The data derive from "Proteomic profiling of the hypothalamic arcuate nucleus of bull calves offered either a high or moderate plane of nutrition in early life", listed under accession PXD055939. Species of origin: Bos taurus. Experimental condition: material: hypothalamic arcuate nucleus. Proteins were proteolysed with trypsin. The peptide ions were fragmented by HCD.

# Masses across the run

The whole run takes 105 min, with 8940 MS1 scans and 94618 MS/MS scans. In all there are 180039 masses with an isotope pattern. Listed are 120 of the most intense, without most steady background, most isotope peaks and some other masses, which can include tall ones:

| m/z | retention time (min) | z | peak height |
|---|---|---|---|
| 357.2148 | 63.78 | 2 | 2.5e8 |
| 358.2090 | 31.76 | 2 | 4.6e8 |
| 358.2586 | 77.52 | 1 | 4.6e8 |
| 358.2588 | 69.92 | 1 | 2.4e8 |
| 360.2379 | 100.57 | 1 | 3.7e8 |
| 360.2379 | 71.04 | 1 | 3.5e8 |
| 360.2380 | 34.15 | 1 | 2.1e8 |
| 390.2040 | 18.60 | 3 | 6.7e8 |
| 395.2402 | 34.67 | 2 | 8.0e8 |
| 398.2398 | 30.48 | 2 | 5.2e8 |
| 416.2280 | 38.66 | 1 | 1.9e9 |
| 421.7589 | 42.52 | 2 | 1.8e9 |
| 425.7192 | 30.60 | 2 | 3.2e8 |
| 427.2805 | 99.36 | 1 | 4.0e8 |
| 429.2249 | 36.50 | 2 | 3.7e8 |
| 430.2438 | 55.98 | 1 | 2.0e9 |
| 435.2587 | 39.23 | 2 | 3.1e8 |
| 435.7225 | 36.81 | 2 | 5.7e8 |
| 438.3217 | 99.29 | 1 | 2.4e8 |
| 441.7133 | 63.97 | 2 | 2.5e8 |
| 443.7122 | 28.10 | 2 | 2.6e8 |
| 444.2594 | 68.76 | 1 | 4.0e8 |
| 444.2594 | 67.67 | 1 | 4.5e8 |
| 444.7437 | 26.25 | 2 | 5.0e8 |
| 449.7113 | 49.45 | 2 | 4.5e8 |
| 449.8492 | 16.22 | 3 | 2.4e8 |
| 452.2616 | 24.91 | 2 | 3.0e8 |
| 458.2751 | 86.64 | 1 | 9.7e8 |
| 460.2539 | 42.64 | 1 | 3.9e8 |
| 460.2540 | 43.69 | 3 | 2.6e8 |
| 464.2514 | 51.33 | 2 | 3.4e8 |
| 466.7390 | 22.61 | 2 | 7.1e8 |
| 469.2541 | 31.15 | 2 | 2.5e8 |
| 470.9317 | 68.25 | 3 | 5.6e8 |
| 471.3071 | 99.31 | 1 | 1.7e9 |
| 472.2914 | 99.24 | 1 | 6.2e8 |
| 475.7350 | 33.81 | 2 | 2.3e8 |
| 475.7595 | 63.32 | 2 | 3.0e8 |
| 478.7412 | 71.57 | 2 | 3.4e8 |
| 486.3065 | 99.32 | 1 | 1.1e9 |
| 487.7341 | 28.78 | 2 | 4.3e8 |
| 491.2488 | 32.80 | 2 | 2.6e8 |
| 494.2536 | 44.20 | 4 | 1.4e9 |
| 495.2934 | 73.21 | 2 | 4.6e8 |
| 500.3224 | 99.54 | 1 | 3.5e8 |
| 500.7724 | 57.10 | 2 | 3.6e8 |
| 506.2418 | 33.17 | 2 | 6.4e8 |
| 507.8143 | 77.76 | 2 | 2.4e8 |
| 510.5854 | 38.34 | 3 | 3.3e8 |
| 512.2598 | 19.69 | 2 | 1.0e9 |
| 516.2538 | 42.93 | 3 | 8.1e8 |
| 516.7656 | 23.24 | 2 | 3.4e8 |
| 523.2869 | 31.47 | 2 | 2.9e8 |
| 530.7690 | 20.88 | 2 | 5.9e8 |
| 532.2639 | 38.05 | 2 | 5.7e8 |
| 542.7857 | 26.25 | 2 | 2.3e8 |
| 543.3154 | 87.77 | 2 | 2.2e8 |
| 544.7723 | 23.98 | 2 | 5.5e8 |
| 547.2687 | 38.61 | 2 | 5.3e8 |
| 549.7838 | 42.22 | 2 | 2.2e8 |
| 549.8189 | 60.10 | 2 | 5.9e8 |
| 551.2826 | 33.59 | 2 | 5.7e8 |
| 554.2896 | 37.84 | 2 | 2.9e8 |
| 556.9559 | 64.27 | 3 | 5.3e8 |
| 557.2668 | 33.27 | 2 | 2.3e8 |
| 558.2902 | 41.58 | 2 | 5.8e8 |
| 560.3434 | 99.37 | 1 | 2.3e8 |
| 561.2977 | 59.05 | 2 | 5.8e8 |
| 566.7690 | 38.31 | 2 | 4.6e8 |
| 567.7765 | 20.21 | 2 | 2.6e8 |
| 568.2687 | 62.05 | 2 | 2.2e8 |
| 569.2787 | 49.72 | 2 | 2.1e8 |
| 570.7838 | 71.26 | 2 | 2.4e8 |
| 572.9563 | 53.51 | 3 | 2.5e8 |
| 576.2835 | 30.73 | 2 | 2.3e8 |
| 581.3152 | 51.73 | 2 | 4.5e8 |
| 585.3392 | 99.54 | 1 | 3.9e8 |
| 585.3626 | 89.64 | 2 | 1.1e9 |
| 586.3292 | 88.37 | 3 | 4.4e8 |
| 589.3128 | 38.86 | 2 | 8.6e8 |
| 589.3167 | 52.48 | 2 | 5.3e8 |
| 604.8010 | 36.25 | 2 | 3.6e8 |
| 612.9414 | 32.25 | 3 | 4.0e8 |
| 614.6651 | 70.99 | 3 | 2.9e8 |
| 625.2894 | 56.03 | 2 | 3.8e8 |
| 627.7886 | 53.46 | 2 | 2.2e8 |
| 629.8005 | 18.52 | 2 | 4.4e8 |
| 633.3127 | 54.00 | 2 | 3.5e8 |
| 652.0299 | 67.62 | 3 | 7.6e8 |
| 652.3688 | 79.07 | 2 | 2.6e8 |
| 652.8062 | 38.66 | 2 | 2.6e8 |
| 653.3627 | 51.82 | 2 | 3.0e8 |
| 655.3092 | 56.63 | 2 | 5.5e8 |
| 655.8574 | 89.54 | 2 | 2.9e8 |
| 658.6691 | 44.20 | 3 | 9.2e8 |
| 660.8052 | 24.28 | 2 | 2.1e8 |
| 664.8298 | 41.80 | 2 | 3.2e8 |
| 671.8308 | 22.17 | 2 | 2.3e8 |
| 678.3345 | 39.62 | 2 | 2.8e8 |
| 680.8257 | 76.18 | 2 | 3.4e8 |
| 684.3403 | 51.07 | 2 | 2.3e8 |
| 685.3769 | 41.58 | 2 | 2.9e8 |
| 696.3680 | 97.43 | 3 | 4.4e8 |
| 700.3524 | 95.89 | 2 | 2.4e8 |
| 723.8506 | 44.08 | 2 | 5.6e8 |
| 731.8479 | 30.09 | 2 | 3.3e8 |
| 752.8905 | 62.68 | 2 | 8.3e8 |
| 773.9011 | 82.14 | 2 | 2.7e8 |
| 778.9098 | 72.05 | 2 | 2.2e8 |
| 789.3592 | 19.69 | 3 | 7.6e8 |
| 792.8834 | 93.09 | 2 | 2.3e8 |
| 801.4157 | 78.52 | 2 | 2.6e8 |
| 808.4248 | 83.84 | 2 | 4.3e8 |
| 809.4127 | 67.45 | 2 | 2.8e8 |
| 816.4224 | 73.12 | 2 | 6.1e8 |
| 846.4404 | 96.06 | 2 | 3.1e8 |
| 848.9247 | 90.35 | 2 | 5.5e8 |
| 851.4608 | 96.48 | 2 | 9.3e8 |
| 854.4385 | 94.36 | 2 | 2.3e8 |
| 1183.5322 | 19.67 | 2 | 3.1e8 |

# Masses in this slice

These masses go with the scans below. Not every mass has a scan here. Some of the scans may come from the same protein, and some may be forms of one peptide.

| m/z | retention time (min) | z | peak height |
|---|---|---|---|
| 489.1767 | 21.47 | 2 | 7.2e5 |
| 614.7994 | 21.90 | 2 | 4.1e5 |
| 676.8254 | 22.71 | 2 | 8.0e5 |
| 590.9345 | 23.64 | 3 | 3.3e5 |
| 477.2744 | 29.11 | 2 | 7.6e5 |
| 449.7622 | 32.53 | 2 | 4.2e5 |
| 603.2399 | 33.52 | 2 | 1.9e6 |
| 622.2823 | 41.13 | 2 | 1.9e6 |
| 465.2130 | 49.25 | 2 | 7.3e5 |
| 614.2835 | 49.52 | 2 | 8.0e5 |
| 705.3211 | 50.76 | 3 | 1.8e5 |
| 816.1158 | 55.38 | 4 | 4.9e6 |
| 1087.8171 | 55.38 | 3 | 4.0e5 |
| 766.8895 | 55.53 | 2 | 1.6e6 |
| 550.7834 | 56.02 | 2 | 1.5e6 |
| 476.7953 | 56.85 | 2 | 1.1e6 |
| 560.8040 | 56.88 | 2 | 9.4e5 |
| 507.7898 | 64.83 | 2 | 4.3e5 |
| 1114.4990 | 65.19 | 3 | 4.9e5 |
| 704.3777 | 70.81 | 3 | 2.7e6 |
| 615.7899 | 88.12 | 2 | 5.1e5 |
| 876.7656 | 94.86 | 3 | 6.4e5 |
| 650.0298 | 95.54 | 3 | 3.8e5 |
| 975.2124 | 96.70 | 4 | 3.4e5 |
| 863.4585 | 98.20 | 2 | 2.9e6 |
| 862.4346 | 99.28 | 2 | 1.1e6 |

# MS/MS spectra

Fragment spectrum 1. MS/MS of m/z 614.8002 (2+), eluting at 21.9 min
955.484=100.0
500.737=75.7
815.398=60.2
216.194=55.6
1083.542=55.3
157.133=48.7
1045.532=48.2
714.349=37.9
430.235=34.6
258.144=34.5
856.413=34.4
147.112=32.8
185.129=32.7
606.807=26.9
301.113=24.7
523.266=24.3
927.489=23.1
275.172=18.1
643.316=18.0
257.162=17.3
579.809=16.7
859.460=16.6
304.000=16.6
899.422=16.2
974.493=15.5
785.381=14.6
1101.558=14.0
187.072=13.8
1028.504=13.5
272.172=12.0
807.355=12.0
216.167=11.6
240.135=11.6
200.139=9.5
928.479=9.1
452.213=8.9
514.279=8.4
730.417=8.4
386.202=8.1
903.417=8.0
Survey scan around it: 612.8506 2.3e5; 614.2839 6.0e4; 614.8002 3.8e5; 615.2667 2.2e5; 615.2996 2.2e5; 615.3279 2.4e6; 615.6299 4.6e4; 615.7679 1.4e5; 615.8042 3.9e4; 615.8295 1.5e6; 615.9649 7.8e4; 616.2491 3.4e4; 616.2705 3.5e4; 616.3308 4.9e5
Sequence: GENLTAENQPR (very strong)
Labelled peaks:
815.398  y7
714.349  y6
301.113  b3
643.316  y5
187.072  b2
272.172  y2
928.479  y8
514.279  y4

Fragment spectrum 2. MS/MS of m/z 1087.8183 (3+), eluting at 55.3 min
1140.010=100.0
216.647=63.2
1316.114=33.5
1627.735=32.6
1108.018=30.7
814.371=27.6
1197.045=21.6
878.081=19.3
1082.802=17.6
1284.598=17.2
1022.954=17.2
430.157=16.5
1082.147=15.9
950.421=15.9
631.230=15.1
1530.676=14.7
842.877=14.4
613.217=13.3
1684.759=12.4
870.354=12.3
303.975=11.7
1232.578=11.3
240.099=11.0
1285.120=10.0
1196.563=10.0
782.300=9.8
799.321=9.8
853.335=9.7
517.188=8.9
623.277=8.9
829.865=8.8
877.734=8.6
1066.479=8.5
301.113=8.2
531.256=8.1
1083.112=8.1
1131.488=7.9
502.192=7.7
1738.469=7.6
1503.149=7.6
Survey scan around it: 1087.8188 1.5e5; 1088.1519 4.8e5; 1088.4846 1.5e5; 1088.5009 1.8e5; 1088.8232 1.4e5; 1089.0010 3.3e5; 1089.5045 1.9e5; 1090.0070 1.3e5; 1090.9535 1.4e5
Sequence: (+42.01)-SQGDSNPAAIPHAAEDIQGDDRWM(+15.99)SQHNR (strong)
Labelled peaks:
1140.010  y19(2+)
1316.114  y23(2+)
1022.954  y17(2+)
430.157  b4
1082.147  precursor-NH3(3+)
631.230  b6
613.217  b6-H2O
870.354  b9
240.099  b2-H2O
1196.563  y20(2+)
782.300  b8-NH3
799.321  b8
853.335  b9-NH3
517.188  b5
623.277  y9(2+)
829.865  y13(2+)
1066.479  b21(2+)
301.113  int QGD
1131.488  y19-NH3(2+)

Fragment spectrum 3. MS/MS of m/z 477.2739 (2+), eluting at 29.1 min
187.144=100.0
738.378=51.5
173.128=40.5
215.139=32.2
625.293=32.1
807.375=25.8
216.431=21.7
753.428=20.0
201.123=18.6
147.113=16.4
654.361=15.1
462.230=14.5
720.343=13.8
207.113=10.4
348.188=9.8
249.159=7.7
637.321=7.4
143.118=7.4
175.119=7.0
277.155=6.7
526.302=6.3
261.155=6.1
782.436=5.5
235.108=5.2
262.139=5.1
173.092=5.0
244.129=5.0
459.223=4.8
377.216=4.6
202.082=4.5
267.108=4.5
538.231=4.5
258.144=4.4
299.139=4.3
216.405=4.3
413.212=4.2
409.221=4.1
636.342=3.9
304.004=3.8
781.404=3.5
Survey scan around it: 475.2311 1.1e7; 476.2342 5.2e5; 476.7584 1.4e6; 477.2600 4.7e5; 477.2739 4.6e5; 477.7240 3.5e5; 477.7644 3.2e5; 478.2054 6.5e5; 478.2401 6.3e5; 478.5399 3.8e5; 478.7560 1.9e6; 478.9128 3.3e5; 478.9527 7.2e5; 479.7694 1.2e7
Sequence: SLVQIHEK (moderate) or SIVQIHEK (very weak)
Mass alone cannot separate the I and L versions.
Labelled peaks (best match):
173.128  a2
753.428  y6
201.123  b2
147.113  y1
654.361  y5
637.321  y5-NH3
526.302  y4
377.216  y6(2+)
258.144  y2-H2O
413.212  y3
636.342  y5-H2O

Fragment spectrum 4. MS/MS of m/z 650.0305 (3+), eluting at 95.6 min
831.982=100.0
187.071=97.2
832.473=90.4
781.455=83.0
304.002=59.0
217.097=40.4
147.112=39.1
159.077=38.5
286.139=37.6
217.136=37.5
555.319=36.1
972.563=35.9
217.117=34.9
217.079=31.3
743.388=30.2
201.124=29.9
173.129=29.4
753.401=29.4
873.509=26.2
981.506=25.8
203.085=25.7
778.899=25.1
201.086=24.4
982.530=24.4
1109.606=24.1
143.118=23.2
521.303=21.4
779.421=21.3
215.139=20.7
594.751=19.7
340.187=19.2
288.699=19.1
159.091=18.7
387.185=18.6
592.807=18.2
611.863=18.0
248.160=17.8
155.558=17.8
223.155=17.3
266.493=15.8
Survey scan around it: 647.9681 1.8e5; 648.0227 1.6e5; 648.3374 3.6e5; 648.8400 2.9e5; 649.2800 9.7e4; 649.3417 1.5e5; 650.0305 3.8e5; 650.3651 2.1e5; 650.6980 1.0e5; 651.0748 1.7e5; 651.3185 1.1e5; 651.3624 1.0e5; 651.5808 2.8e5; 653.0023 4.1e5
Sequence: DAVTPELLHVESQVGLLK (strong)
Labelled peaks:
831.982  y15(2+)
187.071  b2
781.455  y14(2+)
147.112  y1
159.077  a2
286.139  b3
555.319  y10(2+)
972.563  y9
873.509  y8
340.187  int PEL
387.185  b4
611.863  y11(2+)

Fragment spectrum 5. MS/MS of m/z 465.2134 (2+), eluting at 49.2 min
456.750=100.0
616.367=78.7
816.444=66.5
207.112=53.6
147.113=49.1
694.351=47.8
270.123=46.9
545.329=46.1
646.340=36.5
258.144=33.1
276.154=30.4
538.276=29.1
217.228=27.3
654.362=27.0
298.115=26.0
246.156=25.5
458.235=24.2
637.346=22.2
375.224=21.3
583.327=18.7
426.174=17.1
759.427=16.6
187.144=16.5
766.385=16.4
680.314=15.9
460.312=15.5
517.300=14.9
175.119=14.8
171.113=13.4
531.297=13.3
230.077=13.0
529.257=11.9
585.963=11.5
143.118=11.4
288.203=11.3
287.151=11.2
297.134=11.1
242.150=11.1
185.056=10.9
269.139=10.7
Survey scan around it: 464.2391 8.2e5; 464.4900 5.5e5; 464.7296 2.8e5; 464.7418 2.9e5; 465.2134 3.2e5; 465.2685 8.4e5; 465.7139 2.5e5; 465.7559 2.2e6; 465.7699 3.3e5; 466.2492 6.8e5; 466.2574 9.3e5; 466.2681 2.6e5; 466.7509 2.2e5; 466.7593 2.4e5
Sequence: DC(+57.02)AAFFAK (strong)
Labelled peaks:
147.113  y1
654.362  y6
637.346  y6-NH3
583.327  y5

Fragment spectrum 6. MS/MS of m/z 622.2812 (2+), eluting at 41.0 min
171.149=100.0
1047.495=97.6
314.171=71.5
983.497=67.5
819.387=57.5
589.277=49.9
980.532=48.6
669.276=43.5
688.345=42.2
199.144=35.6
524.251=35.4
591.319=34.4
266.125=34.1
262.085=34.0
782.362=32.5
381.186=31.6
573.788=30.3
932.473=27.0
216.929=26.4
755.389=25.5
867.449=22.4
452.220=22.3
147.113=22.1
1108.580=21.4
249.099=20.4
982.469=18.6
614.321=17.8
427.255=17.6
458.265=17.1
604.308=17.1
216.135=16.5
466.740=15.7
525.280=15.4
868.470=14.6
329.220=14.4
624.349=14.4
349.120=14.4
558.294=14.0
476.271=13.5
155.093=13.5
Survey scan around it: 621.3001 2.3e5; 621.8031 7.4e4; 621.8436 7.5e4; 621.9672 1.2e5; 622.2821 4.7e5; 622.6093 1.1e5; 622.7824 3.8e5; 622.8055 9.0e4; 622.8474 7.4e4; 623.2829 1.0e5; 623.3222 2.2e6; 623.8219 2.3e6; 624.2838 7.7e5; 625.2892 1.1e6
Sequence: M(+15.99)NSLLGC(+57.02)APHQ (very strong)
Labelled peaks:
669.276  y6
266.125  y2-H2O
262.085  b2
782.362  y7
381.186  y3
452.220  y4
982.469  y9
349.120  b3

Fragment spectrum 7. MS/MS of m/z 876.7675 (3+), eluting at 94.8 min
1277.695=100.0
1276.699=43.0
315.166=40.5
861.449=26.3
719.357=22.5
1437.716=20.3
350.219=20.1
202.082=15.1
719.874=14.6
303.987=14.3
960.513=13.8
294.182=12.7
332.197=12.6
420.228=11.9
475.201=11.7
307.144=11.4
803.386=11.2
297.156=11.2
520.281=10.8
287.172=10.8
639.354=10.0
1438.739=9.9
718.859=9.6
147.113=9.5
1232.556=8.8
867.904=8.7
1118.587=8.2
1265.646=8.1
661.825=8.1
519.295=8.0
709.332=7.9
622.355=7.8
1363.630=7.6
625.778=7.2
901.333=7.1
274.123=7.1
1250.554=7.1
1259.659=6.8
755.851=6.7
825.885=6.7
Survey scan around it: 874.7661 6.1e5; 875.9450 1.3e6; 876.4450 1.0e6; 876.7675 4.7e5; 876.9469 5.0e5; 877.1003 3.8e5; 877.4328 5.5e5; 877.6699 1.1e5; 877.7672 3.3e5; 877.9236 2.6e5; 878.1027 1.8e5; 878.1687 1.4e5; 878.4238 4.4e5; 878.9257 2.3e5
Sequence: HVIPM(+15.99)DPNTNDLFSAVGDGIVLC(+57.02)K (strong)
Labelled peaks:
315.166  int SAVG
861.449  y8
350.219  b3
960.513  y9
420.228  y3
307.144  y2
147.113  y1
1118.587  y11
1265.646  y12
519.295  y4
709.332  b6
1363.630  b12
625.778  b11(2+)
1250.554  b11
755.851  b13(2+)
825.885  b15-H2O(2+)

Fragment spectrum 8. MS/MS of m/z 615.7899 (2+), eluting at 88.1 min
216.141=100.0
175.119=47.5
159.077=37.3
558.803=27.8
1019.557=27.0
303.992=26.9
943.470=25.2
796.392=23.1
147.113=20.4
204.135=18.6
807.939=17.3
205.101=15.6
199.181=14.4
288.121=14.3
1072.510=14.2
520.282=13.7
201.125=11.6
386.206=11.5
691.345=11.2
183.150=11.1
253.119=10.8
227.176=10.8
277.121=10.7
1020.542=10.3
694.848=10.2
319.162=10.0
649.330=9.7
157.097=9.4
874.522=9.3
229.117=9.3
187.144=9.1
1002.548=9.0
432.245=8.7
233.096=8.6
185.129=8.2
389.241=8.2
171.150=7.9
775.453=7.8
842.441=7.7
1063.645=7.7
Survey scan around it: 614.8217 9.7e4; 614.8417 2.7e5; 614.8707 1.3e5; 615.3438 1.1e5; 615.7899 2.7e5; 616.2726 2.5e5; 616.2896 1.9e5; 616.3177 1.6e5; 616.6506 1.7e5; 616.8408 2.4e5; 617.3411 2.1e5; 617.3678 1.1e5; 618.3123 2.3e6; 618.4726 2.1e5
Sequence: SAEFFEMLEK (very strong)
Labelled peaks:
159.077  b2
943.470  y7
796.392  y6
147.113  y1
288.121  b3
1072.510  y8
520.282  y4
649.330  y5
389.241  y3

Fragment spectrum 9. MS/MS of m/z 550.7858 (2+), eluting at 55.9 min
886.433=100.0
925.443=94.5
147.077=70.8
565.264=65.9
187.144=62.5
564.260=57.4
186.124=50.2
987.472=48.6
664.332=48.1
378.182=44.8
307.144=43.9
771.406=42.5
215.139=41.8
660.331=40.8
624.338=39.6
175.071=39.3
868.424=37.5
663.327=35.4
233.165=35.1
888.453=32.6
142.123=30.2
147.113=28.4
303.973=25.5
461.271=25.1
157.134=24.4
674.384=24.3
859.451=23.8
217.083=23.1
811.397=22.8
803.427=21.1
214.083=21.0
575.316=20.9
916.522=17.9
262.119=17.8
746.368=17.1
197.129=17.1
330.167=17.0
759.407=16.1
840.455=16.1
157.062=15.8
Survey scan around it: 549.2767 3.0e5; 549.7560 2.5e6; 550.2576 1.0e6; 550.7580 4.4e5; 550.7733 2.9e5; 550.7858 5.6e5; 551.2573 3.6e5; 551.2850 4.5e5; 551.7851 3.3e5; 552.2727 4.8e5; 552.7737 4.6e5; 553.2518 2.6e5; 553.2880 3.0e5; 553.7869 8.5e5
Sequence: LTDFYSNIK (very strong)
Labelled peaks:
886.433  y7
187.144  a2
987.472  y8
771.406  y6
215.139  b2
624.338  y5
868.424  y7-H2O
147.113  y1
461.271  y4
197.129  b2-H2O
330.167  b3

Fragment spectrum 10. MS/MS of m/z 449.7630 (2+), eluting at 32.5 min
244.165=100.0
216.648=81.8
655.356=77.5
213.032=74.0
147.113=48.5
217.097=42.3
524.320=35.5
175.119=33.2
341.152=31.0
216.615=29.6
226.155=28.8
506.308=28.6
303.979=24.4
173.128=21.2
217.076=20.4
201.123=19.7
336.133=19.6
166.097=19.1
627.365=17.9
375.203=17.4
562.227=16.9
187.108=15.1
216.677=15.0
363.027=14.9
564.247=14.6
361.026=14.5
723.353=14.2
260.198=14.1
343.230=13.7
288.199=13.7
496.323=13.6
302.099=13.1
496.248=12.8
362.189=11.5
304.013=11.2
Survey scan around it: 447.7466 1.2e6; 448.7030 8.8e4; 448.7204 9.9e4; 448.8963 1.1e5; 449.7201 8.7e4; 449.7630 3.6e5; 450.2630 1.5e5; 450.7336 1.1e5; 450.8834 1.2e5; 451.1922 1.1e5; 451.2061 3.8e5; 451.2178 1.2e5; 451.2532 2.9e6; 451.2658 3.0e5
Sequence: unknown

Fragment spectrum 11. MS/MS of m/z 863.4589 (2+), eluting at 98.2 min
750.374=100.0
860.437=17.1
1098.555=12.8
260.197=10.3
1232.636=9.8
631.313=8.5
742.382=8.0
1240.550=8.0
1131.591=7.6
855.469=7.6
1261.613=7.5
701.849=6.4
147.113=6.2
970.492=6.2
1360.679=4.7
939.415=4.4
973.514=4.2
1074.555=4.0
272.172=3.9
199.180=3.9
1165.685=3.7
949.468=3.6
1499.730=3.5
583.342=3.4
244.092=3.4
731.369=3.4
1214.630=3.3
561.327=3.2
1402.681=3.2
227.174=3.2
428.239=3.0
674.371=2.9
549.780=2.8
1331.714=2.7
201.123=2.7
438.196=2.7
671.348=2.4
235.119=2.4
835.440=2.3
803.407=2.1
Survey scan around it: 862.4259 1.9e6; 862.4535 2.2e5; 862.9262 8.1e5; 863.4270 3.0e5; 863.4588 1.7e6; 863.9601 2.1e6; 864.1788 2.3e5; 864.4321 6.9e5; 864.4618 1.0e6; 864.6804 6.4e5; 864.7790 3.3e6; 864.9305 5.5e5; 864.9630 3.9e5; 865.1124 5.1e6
Sequence: LIPPQDILC(+57.02)DVSDLK (strong)
Labelled peaks:
750.374  y13(2+)
260.197  y2
701.849  y12(2+)
147.113  y1
199.180  a2
949.468  y8
1499.730  y13
244.092  int QD
561.327  y5
1402.681  y12
227.174  b2
438.196  int PPQD

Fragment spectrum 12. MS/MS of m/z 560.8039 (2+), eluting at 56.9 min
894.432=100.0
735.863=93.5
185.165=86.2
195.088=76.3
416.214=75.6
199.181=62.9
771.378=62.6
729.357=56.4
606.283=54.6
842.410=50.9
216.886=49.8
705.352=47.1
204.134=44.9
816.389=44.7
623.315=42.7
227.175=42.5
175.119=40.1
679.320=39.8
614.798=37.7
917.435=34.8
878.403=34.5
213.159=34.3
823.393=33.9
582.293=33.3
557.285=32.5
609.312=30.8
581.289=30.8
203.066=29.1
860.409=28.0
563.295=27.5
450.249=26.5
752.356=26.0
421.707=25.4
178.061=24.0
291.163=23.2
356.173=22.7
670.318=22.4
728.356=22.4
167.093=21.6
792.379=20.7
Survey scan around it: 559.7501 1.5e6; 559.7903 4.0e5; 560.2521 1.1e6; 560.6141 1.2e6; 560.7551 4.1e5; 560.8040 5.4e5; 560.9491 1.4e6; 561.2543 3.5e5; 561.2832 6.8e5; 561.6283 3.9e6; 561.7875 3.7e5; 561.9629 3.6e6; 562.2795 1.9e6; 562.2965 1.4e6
Sequence: LLAAEGLYDR (very strong)
Labelled peaks:
894.432  y8
199.181  a2
606.283  y5-NH3
623.315  y5
227.175  b2
175.119  y1
823.393  y7
752.356  y6

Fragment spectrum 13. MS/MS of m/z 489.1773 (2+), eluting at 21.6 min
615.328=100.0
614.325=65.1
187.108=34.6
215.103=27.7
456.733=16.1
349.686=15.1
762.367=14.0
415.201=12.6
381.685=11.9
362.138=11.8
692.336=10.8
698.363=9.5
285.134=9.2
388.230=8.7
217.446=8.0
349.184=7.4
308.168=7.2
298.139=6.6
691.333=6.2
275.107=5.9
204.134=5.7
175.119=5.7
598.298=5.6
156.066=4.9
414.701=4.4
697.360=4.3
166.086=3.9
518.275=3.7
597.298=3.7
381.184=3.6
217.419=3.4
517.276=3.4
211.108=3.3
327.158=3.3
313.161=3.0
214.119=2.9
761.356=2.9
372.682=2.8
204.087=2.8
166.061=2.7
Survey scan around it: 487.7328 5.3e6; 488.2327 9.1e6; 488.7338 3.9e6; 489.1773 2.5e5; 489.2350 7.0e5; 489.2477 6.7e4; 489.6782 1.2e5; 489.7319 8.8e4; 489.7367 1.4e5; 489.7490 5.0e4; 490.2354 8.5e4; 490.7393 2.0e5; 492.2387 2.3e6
Sequence: unknown

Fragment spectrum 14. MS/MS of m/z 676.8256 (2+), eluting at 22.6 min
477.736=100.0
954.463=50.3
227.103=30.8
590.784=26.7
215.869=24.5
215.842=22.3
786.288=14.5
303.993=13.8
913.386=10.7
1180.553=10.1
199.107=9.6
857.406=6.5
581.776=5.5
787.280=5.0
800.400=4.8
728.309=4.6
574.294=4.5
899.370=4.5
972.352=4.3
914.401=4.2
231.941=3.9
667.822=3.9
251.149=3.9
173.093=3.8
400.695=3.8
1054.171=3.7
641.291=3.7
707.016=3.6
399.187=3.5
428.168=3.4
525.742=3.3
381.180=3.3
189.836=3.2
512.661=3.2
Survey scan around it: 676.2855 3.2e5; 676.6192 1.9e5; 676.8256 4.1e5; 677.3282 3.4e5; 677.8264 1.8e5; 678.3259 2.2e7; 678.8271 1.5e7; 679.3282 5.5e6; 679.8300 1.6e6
Sequence: ATPEPGPESGPASR (strong)
Labelled peaks:
477.736  y10(2+)
954.463  y10
227.103  int PE
590.784  y12(2+)
1180.553  y12
199.107  int TP
857.406  y9
581.776  y12-H2O(2+)
800.400  y8
574.294  y6
667.822  precursor-H2O(2+)
173.093  b2
400.695  y8(2+)
399.187  b4
381.180  b4-H2O

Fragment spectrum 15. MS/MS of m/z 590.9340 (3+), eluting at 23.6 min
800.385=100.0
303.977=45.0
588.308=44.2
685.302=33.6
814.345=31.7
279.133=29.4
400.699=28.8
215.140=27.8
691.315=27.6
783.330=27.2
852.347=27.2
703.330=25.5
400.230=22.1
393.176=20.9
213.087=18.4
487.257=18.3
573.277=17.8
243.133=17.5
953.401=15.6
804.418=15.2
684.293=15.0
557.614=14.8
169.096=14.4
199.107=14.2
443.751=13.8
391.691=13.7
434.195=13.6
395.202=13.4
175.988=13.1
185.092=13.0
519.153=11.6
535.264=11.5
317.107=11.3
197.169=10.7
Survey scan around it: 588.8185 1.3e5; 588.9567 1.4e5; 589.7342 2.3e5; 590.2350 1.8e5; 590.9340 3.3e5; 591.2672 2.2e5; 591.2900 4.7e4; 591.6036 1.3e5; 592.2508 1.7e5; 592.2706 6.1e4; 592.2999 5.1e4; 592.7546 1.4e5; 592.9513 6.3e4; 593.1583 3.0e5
Sequence: HGSLSADDSTPDTSPGAR (strong)
Labelled peaks:
800.385  y8
588.308  y6
400.699  y8(2+)
783.330  b8
852.347  b9-H2O
703.330  y7
400.230  y4
213.087  int PD
487.257  y5
953.401  b10-H2O
199.107  int TP
391.691  y8-H2O(2+)
395.202  b4
185.092  int SP
535.264  b6-H2O

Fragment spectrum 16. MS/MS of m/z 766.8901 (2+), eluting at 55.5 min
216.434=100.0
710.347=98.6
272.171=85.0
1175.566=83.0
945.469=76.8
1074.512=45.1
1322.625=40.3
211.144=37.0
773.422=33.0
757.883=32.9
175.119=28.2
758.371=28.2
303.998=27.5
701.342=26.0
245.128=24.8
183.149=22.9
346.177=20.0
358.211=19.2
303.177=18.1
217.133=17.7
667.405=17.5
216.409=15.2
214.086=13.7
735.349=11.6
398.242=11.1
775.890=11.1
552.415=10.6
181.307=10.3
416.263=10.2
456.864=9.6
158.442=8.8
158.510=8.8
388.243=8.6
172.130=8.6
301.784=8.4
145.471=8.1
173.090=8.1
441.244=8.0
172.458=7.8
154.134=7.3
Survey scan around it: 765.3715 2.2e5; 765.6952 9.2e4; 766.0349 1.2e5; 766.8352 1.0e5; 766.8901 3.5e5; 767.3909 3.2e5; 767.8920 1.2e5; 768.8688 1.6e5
Sequence: LPFTEGDTQQLQR (very strong)
Labelled peaks:
710.347  y12(2+)
1175.566  y10
945.469  y8
1074.512  y9
1322.625  y11
211.144  b2
773.422  y6
757.883  precursor-H2O(2+)
175.119  y1
758.371  precursor-NH3(2+)
701.342  y12-H2O(2+)
245.128  int PF
183.149  a2
346.177  int PFT
358.211  b3
303.177  y2
217.133  int PF-CO
416.263  y3
441.244  b4-H2O

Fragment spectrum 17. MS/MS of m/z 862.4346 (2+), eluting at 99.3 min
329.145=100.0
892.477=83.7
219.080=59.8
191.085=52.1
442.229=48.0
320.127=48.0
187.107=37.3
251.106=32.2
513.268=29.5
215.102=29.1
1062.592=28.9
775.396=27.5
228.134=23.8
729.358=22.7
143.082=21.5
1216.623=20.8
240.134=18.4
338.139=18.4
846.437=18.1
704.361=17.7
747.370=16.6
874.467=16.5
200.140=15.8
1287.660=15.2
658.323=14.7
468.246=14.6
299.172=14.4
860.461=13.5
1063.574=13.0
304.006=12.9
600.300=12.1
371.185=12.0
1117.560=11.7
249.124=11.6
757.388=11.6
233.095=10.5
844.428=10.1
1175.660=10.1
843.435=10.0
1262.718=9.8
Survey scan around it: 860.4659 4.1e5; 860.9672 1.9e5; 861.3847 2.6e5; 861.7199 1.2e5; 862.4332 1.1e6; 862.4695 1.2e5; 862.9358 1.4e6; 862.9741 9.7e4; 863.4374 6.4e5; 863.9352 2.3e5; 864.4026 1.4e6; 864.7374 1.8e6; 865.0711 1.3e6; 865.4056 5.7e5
Sequence: DVNLASFIEQVAVSMT (very strong)
Labelled peaks:
329.145  b3
219.080  int SM
191.085  int SM-CO
442.229  b4
320.127  y3-H2O
187.107  a2
251.106  y2
513.268  b5
215.102  b2
228.134  int NL
729.358  b7-H2O
1216.623  b11
338.139  y3
747.370  b7
200.140  int NL-CO
1287.660  b12
299.172  int NLA
860.461  b8
600.300  b6
1117.560  b10
233.095  y2-H2O
843.435  b8-NH3

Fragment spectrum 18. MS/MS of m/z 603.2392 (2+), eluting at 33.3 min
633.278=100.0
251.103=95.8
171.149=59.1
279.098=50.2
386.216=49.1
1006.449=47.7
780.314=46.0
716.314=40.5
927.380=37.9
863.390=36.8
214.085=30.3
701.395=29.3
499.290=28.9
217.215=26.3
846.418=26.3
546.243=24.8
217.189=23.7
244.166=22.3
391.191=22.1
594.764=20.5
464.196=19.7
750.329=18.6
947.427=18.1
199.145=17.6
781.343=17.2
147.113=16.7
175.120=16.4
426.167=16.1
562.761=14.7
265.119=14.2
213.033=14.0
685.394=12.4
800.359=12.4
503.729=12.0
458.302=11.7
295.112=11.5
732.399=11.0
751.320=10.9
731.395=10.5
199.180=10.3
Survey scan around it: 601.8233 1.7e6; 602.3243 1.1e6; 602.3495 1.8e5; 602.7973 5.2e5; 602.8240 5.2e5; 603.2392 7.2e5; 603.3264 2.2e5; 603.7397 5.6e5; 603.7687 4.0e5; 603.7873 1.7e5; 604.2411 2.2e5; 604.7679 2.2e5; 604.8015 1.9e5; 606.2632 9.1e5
Sequence: DYFM(+15.99)SC(+57.02)PNR (very strong)
Labelled peaks:
633.278  y5
251.103  a2
279.098  b2
386.216  y3
780.314  y6
716.314  y6-CH4SO
927.380  y7
863.390  y7-CH4SO
546.243  y4
464.196  y7(2+)
175.120  y1
426.167  b3
295.112  int FM(+15.99)

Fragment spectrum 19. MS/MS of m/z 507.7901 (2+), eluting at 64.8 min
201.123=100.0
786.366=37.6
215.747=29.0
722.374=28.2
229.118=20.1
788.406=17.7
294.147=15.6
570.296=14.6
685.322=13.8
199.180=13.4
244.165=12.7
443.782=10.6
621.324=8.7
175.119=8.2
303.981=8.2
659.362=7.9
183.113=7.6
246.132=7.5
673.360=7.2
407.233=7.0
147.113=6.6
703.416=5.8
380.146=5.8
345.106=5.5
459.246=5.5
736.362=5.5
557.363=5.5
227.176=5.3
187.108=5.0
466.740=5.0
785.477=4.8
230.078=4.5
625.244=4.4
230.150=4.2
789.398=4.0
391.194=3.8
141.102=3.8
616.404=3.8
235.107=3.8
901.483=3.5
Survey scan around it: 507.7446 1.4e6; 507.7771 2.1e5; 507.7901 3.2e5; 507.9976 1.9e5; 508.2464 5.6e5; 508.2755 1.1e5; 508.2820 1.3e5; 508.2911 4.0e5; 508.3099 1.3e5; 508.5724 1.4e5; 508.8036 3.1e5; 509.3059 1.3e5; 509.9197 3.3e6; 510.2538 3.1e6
Sequence: LLESIFHR (strong)
Labelled peaks:
788.406  y6
199.180  a2
175.119  y1
659.362  y5
459.246  y3
227.176  b2
901.483  y7

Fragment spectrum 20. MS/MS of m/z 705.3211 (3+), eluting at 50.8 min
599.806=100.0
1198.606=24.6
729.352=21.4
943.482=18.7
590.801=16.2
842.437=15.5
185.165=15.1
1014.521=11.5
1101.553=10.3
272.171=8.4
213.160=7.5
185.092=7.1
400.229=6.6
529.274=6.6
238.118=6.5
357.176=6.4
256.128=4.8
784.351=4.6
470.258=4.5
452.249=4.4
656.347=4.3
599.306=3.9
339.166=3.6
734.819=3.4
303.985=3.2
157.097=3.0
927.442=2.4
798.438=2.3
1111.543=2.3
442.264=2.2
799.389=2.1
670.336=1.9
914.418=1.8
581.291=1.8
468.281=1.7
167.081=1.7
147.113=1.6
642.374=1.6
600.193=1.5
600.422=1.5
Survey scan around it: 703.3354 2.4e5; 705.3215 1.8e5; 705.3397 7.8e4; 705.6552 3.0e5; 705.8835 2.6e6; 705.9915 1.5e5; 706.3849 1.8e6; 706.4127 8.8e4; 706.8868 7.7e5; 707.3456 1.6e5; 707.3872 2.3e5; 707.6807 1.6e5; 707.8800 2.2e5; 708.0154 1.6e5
Sequence: ASQM(+15.99)IVSYDEHDVNNTFK (weak)
Labelled peaks:
784.351  y13(2+)
734.819  y12(2+)
914.418  y15(2+)
147.113  y1
Probably co-isolated: VLPSATLEAEQPR (2+, m/z 705.88): b2 213.160, y2 272.171, y3 400.229, b5 468.281, y4 529.274, y6 729.352, y7 842.437, y8 943.482, y9 1014.521, y10 1101.553, y11 1198.606

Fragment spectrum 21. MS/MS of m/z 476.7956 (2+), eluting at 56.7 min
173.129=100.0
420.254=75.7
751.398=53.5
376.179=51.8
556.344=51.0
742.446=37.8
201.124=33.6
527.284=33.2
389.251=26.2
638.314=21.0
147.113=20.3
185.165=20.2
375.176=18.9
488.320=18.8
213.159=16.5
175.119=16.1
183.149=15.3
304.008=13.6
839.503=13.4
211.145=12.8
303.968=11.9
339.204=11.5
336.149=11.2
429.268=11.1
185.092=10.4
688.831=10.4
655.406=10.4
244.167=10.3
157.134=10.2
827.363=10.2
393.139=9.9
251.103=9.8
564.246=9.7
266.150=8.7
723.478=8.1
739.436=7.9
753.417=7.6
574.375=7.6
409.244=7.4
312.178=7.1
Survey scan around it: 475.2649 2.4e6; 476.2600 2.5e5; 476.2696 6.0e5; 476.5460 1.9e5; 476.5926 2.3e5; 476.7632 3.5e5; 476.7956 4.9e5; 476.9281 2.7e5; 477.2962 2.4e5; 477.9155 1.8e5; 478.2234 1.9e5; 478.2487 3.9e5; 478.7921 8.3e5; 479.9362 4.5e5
Sequence: LPSVPQIAK (strong)
Labelled peaks:
420.254  y8(2+)
556.344  y5
742.446  y7
201.124  y2-NH3
147.113  y1
183.149  a2
839.503  y8
211.145  b2
339.204  int PQI
655.406  y6

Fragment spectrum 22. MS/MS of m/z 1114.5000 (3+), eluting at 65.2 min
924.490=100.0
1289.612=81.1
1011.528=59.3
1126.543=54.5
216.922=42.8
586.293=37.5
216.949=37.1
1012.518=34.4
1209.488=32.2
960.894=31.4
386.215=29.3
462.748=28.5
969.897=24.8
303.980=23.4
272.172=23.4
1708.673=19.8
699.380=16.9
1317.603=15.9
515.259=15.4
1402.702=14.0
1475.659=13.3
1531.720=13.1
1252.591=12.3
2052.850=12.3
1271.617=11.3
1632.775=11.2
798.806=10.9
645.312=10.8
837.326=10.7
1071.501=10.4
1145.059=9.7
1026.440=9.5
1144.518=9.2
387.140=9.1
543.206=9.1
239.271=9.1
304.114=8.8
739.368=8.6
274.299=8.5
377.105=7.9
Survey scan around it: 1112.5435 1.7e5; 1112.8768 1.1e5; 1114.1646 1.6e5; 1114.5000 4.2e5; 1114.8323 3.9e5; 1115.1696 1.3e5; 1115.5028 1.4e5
Sequence: SSSESTEESERPC(+57.02)EITEIYDSPQIAENPR via the M+1 peak (very strong)
Labelled peaks:
924.490  y8
1289.612  y11
1011.528  y9
1126.543  y10
586.293  y5
1209.488  b11
960.894  b17-H2O(2+)
386.215  y3
462.748  y8(2+)
969.897  b17(2+)
272.172  y2
1708.673  b15
699.380  y6
515.259  y4
1402.702  y12
1475.659  y25(2+)
1531.720  y13
1252.591  y21(2+)
1271.617  y11-H2O
1632.775  y14
645.312  y11(2+)
1026.440  b18(2+)
304.114  int SSE

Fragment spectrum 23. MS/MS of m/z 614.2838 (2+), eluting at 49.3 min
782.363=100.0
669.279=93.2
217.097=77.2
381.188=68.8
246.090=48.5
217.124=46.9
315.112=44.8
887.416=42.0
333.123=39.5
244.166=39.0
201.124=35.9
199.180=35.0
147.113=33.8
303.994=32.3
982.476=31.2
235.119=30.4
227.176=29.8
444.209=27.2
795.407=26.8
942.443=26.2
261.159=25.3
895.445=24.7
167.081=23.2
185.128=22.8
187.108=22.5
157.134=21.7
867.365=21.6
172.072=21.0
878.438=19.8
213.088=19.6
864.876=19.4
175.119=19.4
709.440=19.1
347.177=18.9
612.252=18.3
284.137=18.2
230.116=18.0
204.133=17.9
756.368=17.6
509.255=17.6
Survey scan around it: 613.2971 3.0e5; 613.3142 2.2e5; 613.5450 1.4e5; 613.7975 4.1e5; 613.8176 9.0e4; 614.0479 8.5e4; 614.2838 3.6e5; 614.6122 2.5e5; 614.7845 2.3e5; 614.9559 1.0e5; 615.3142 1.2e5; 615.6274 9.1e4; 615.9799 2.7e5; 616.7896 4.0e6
Against scan 6, the neutral mass is about 15.99 Da lighter. Shared peaks include scan 6's y3, y6, y7 and y9. Shifted by that mass: scan 6's b2 to 246.090, b3 to 333.123.
Sequence: MNSLLGC(+57.02)APHQ (very strong)
Labelled peaks:
782.363  y7
669.279  y6
381.188  y3
246.090  b2
315.112  b3-H2O
333.123  b3
982.476  y9
895.445  y8
612.252  y5
284.137  y2

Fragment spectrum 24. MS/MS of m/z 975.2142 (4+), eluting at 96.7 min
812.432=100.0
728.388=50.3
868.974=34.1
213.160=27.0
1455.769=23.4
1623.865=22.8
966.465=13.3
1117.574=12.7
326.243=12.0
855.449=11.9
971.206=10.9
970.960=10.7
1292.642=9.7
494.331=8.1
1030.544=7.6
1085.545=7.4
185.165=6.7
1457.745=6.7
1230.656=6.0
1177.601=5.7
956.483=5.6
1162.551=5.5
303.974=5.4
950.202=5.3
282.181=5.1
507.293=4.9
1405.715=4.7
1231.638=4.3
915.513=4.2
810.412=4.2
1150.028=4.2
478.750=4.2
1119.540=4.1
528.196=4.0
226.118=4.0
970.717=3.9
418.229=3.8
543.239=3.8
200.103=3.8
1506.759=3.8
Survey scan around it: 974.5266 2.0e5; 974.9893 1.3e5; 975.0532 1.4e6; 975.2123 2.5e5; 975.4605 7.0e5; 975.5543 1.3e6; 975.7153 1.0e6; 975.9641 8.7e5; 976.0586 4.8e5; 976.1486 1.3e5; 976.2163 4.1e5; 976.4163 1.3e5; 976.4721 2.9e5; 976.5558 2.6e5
Sequence: TPSQEQLLAAAMAAARGEDEEEVSEAQETPDHAIFR (weak)
Labelled peaks:
855.449  y7
971.206  precursor-NH3(4+) isotope
970.960  precursor-NH3(4+)
1085.545  y9
956.483  y8
1150.028  b22(2+)
478.750  y8(2+)
970.717  precursor-H2O(4+)
543.239  b5
Probably co-isolated: LVLPAPQISDAELQEVVK (2+, m/z 975.05): b2 213.160, b3 326.243, b5 494.331, y8 915.513, y9 1030.544, y10 1117.574, y11 1230.656, y13 1455.769, y15 1623.865

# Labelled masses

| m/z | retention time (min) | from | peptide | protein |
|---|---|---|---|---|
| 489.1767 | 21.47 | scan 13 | unassigned | - |
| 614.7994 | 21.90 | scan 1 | GENLTAENQPR | EXOC4 |
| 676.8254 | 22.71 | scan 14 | ATPEPGPESGPASR | C2CD4C |
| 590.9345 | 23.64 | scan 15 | HGSLSADDSTPDTSPGAR | C2CD4C |
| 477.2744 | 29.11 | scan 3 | SLVQIHEK (I or L uncertain) | UBE2Q1 |
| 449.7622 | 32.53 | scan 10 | unassigned | - |
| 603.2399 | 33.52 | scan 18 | DYFM(+15.99)SC(+57.02)PNR | HPX |
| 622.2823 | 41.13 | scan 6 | M(+15.99)NSLLGC(+57.02)APHQ | HPX |
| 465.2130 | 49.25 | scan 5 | DC(+57.02)AAFFAK | EXOC4 |
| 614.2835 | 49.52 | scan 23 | MNSLLGC(+57.02)APHQ | HPX |
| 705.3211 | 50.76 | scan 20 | ASQM(+15.99)IVSYDEHDVNNTFK (uncertain) | RAP1GAP2, if the peptide is right |
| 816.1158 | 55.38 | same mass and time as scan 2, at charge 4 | (+42.01)-SQGDSNPAAIPHAAEDIQGDDRWM(+15.99)SQHNR | PAFAH1B2P68402 |
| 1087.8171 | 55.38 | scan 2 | (+42.01)-SQGDSNPAAIPHAAEDIQGDDRWM(+15.99)SQHNR | PAFAH1B2P68402 |
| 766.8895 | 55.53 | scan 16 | LPFTEGDTQQLQR | RAP1GAP2 |
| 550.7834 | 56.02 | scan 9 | LTDFYSNIK | LCP1 |
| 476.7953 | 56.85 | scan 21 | LPSVPQIAK | RAP1GAP2 |
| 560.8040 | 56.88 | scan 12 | LLAAEGLYDR | C2CD4C |
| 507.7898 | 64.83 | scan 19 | LLESIFHR | UBE2Q1 |
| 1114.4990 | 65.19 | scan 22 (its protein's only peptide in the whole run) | SSSESTEESERPC(+57.02)EITEIYDSPQIAENPR via the M+1 peak | OPALIN (rests on one peptide) |
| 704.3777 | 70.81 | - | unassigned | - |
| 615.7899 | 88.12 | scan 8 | SAEFFEMLEK | RAP1GAP2 |
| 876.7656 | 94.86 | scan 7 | HVIPM(+15.99)DPNTNDLFSAVGDGIVLC(+57.02)K | LCP1 |
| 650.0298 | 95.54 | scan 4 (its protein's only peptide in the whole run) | DAVTPELLHVESQVGLLK | MTRR (rests on one peptide) |
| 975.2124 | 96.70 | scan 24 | TPSQEQLLAAAMAAARGEDEEEVSEAQETPDHAIFR (uncertain) | AEBP1, if the peptide is right |
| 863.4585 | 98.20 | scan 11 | LIPPQDILC(+57.02)DVSDLK | EXOC4 |
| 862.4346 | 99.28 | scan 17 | DVNLASFIEQVAVSMT | PCBD1 |

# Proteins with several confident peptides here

- Scans 1, 5 and 11: 3 peptides of Exocyst complex component Sec8 (EXOC4, A6QLD1). These scans cover residues 327-337, 425-432 and 695-709 of its 975 residues.
- Scans 3 and 19: 2 peptides of Ubiquitin conjugating enzyme E2 Q1 (UBE2Q1, A0ABI0NWC8). These scans cover residues 21-28 and 378-385 of its 396 residues.
- Scans 6, 18 and 23: 2 peptides of Hemopexin (HPX, Q3SZV7). These scans cover residues 227-235 and 447-457 of its 459 residues.
- Scans 7 and 9: 2 peptides of Lymphocyte cytosolic protein 1 (LCP1, A0A3Q1LSN0). These scans cover residues 142-165 and 295-303 of its 636 residues.
- Scans 8, 16 and 21: 3 peptides of RAP1 GTPase activating protein 2 (RAP1GAP2, A0A3Q1LME0). These scans cover residues 153-162, 314-322 and 436-448 of its 828 residues. Scan 20 may belong here too.
- Scans 12, 14 and 15: 3 peptides of C2 calcium-dependent domain-containing protein 4C (C2CD4C, G3N2V3). These scans cover residues 258-275, 282-295 and 325-334 of its 420 residues.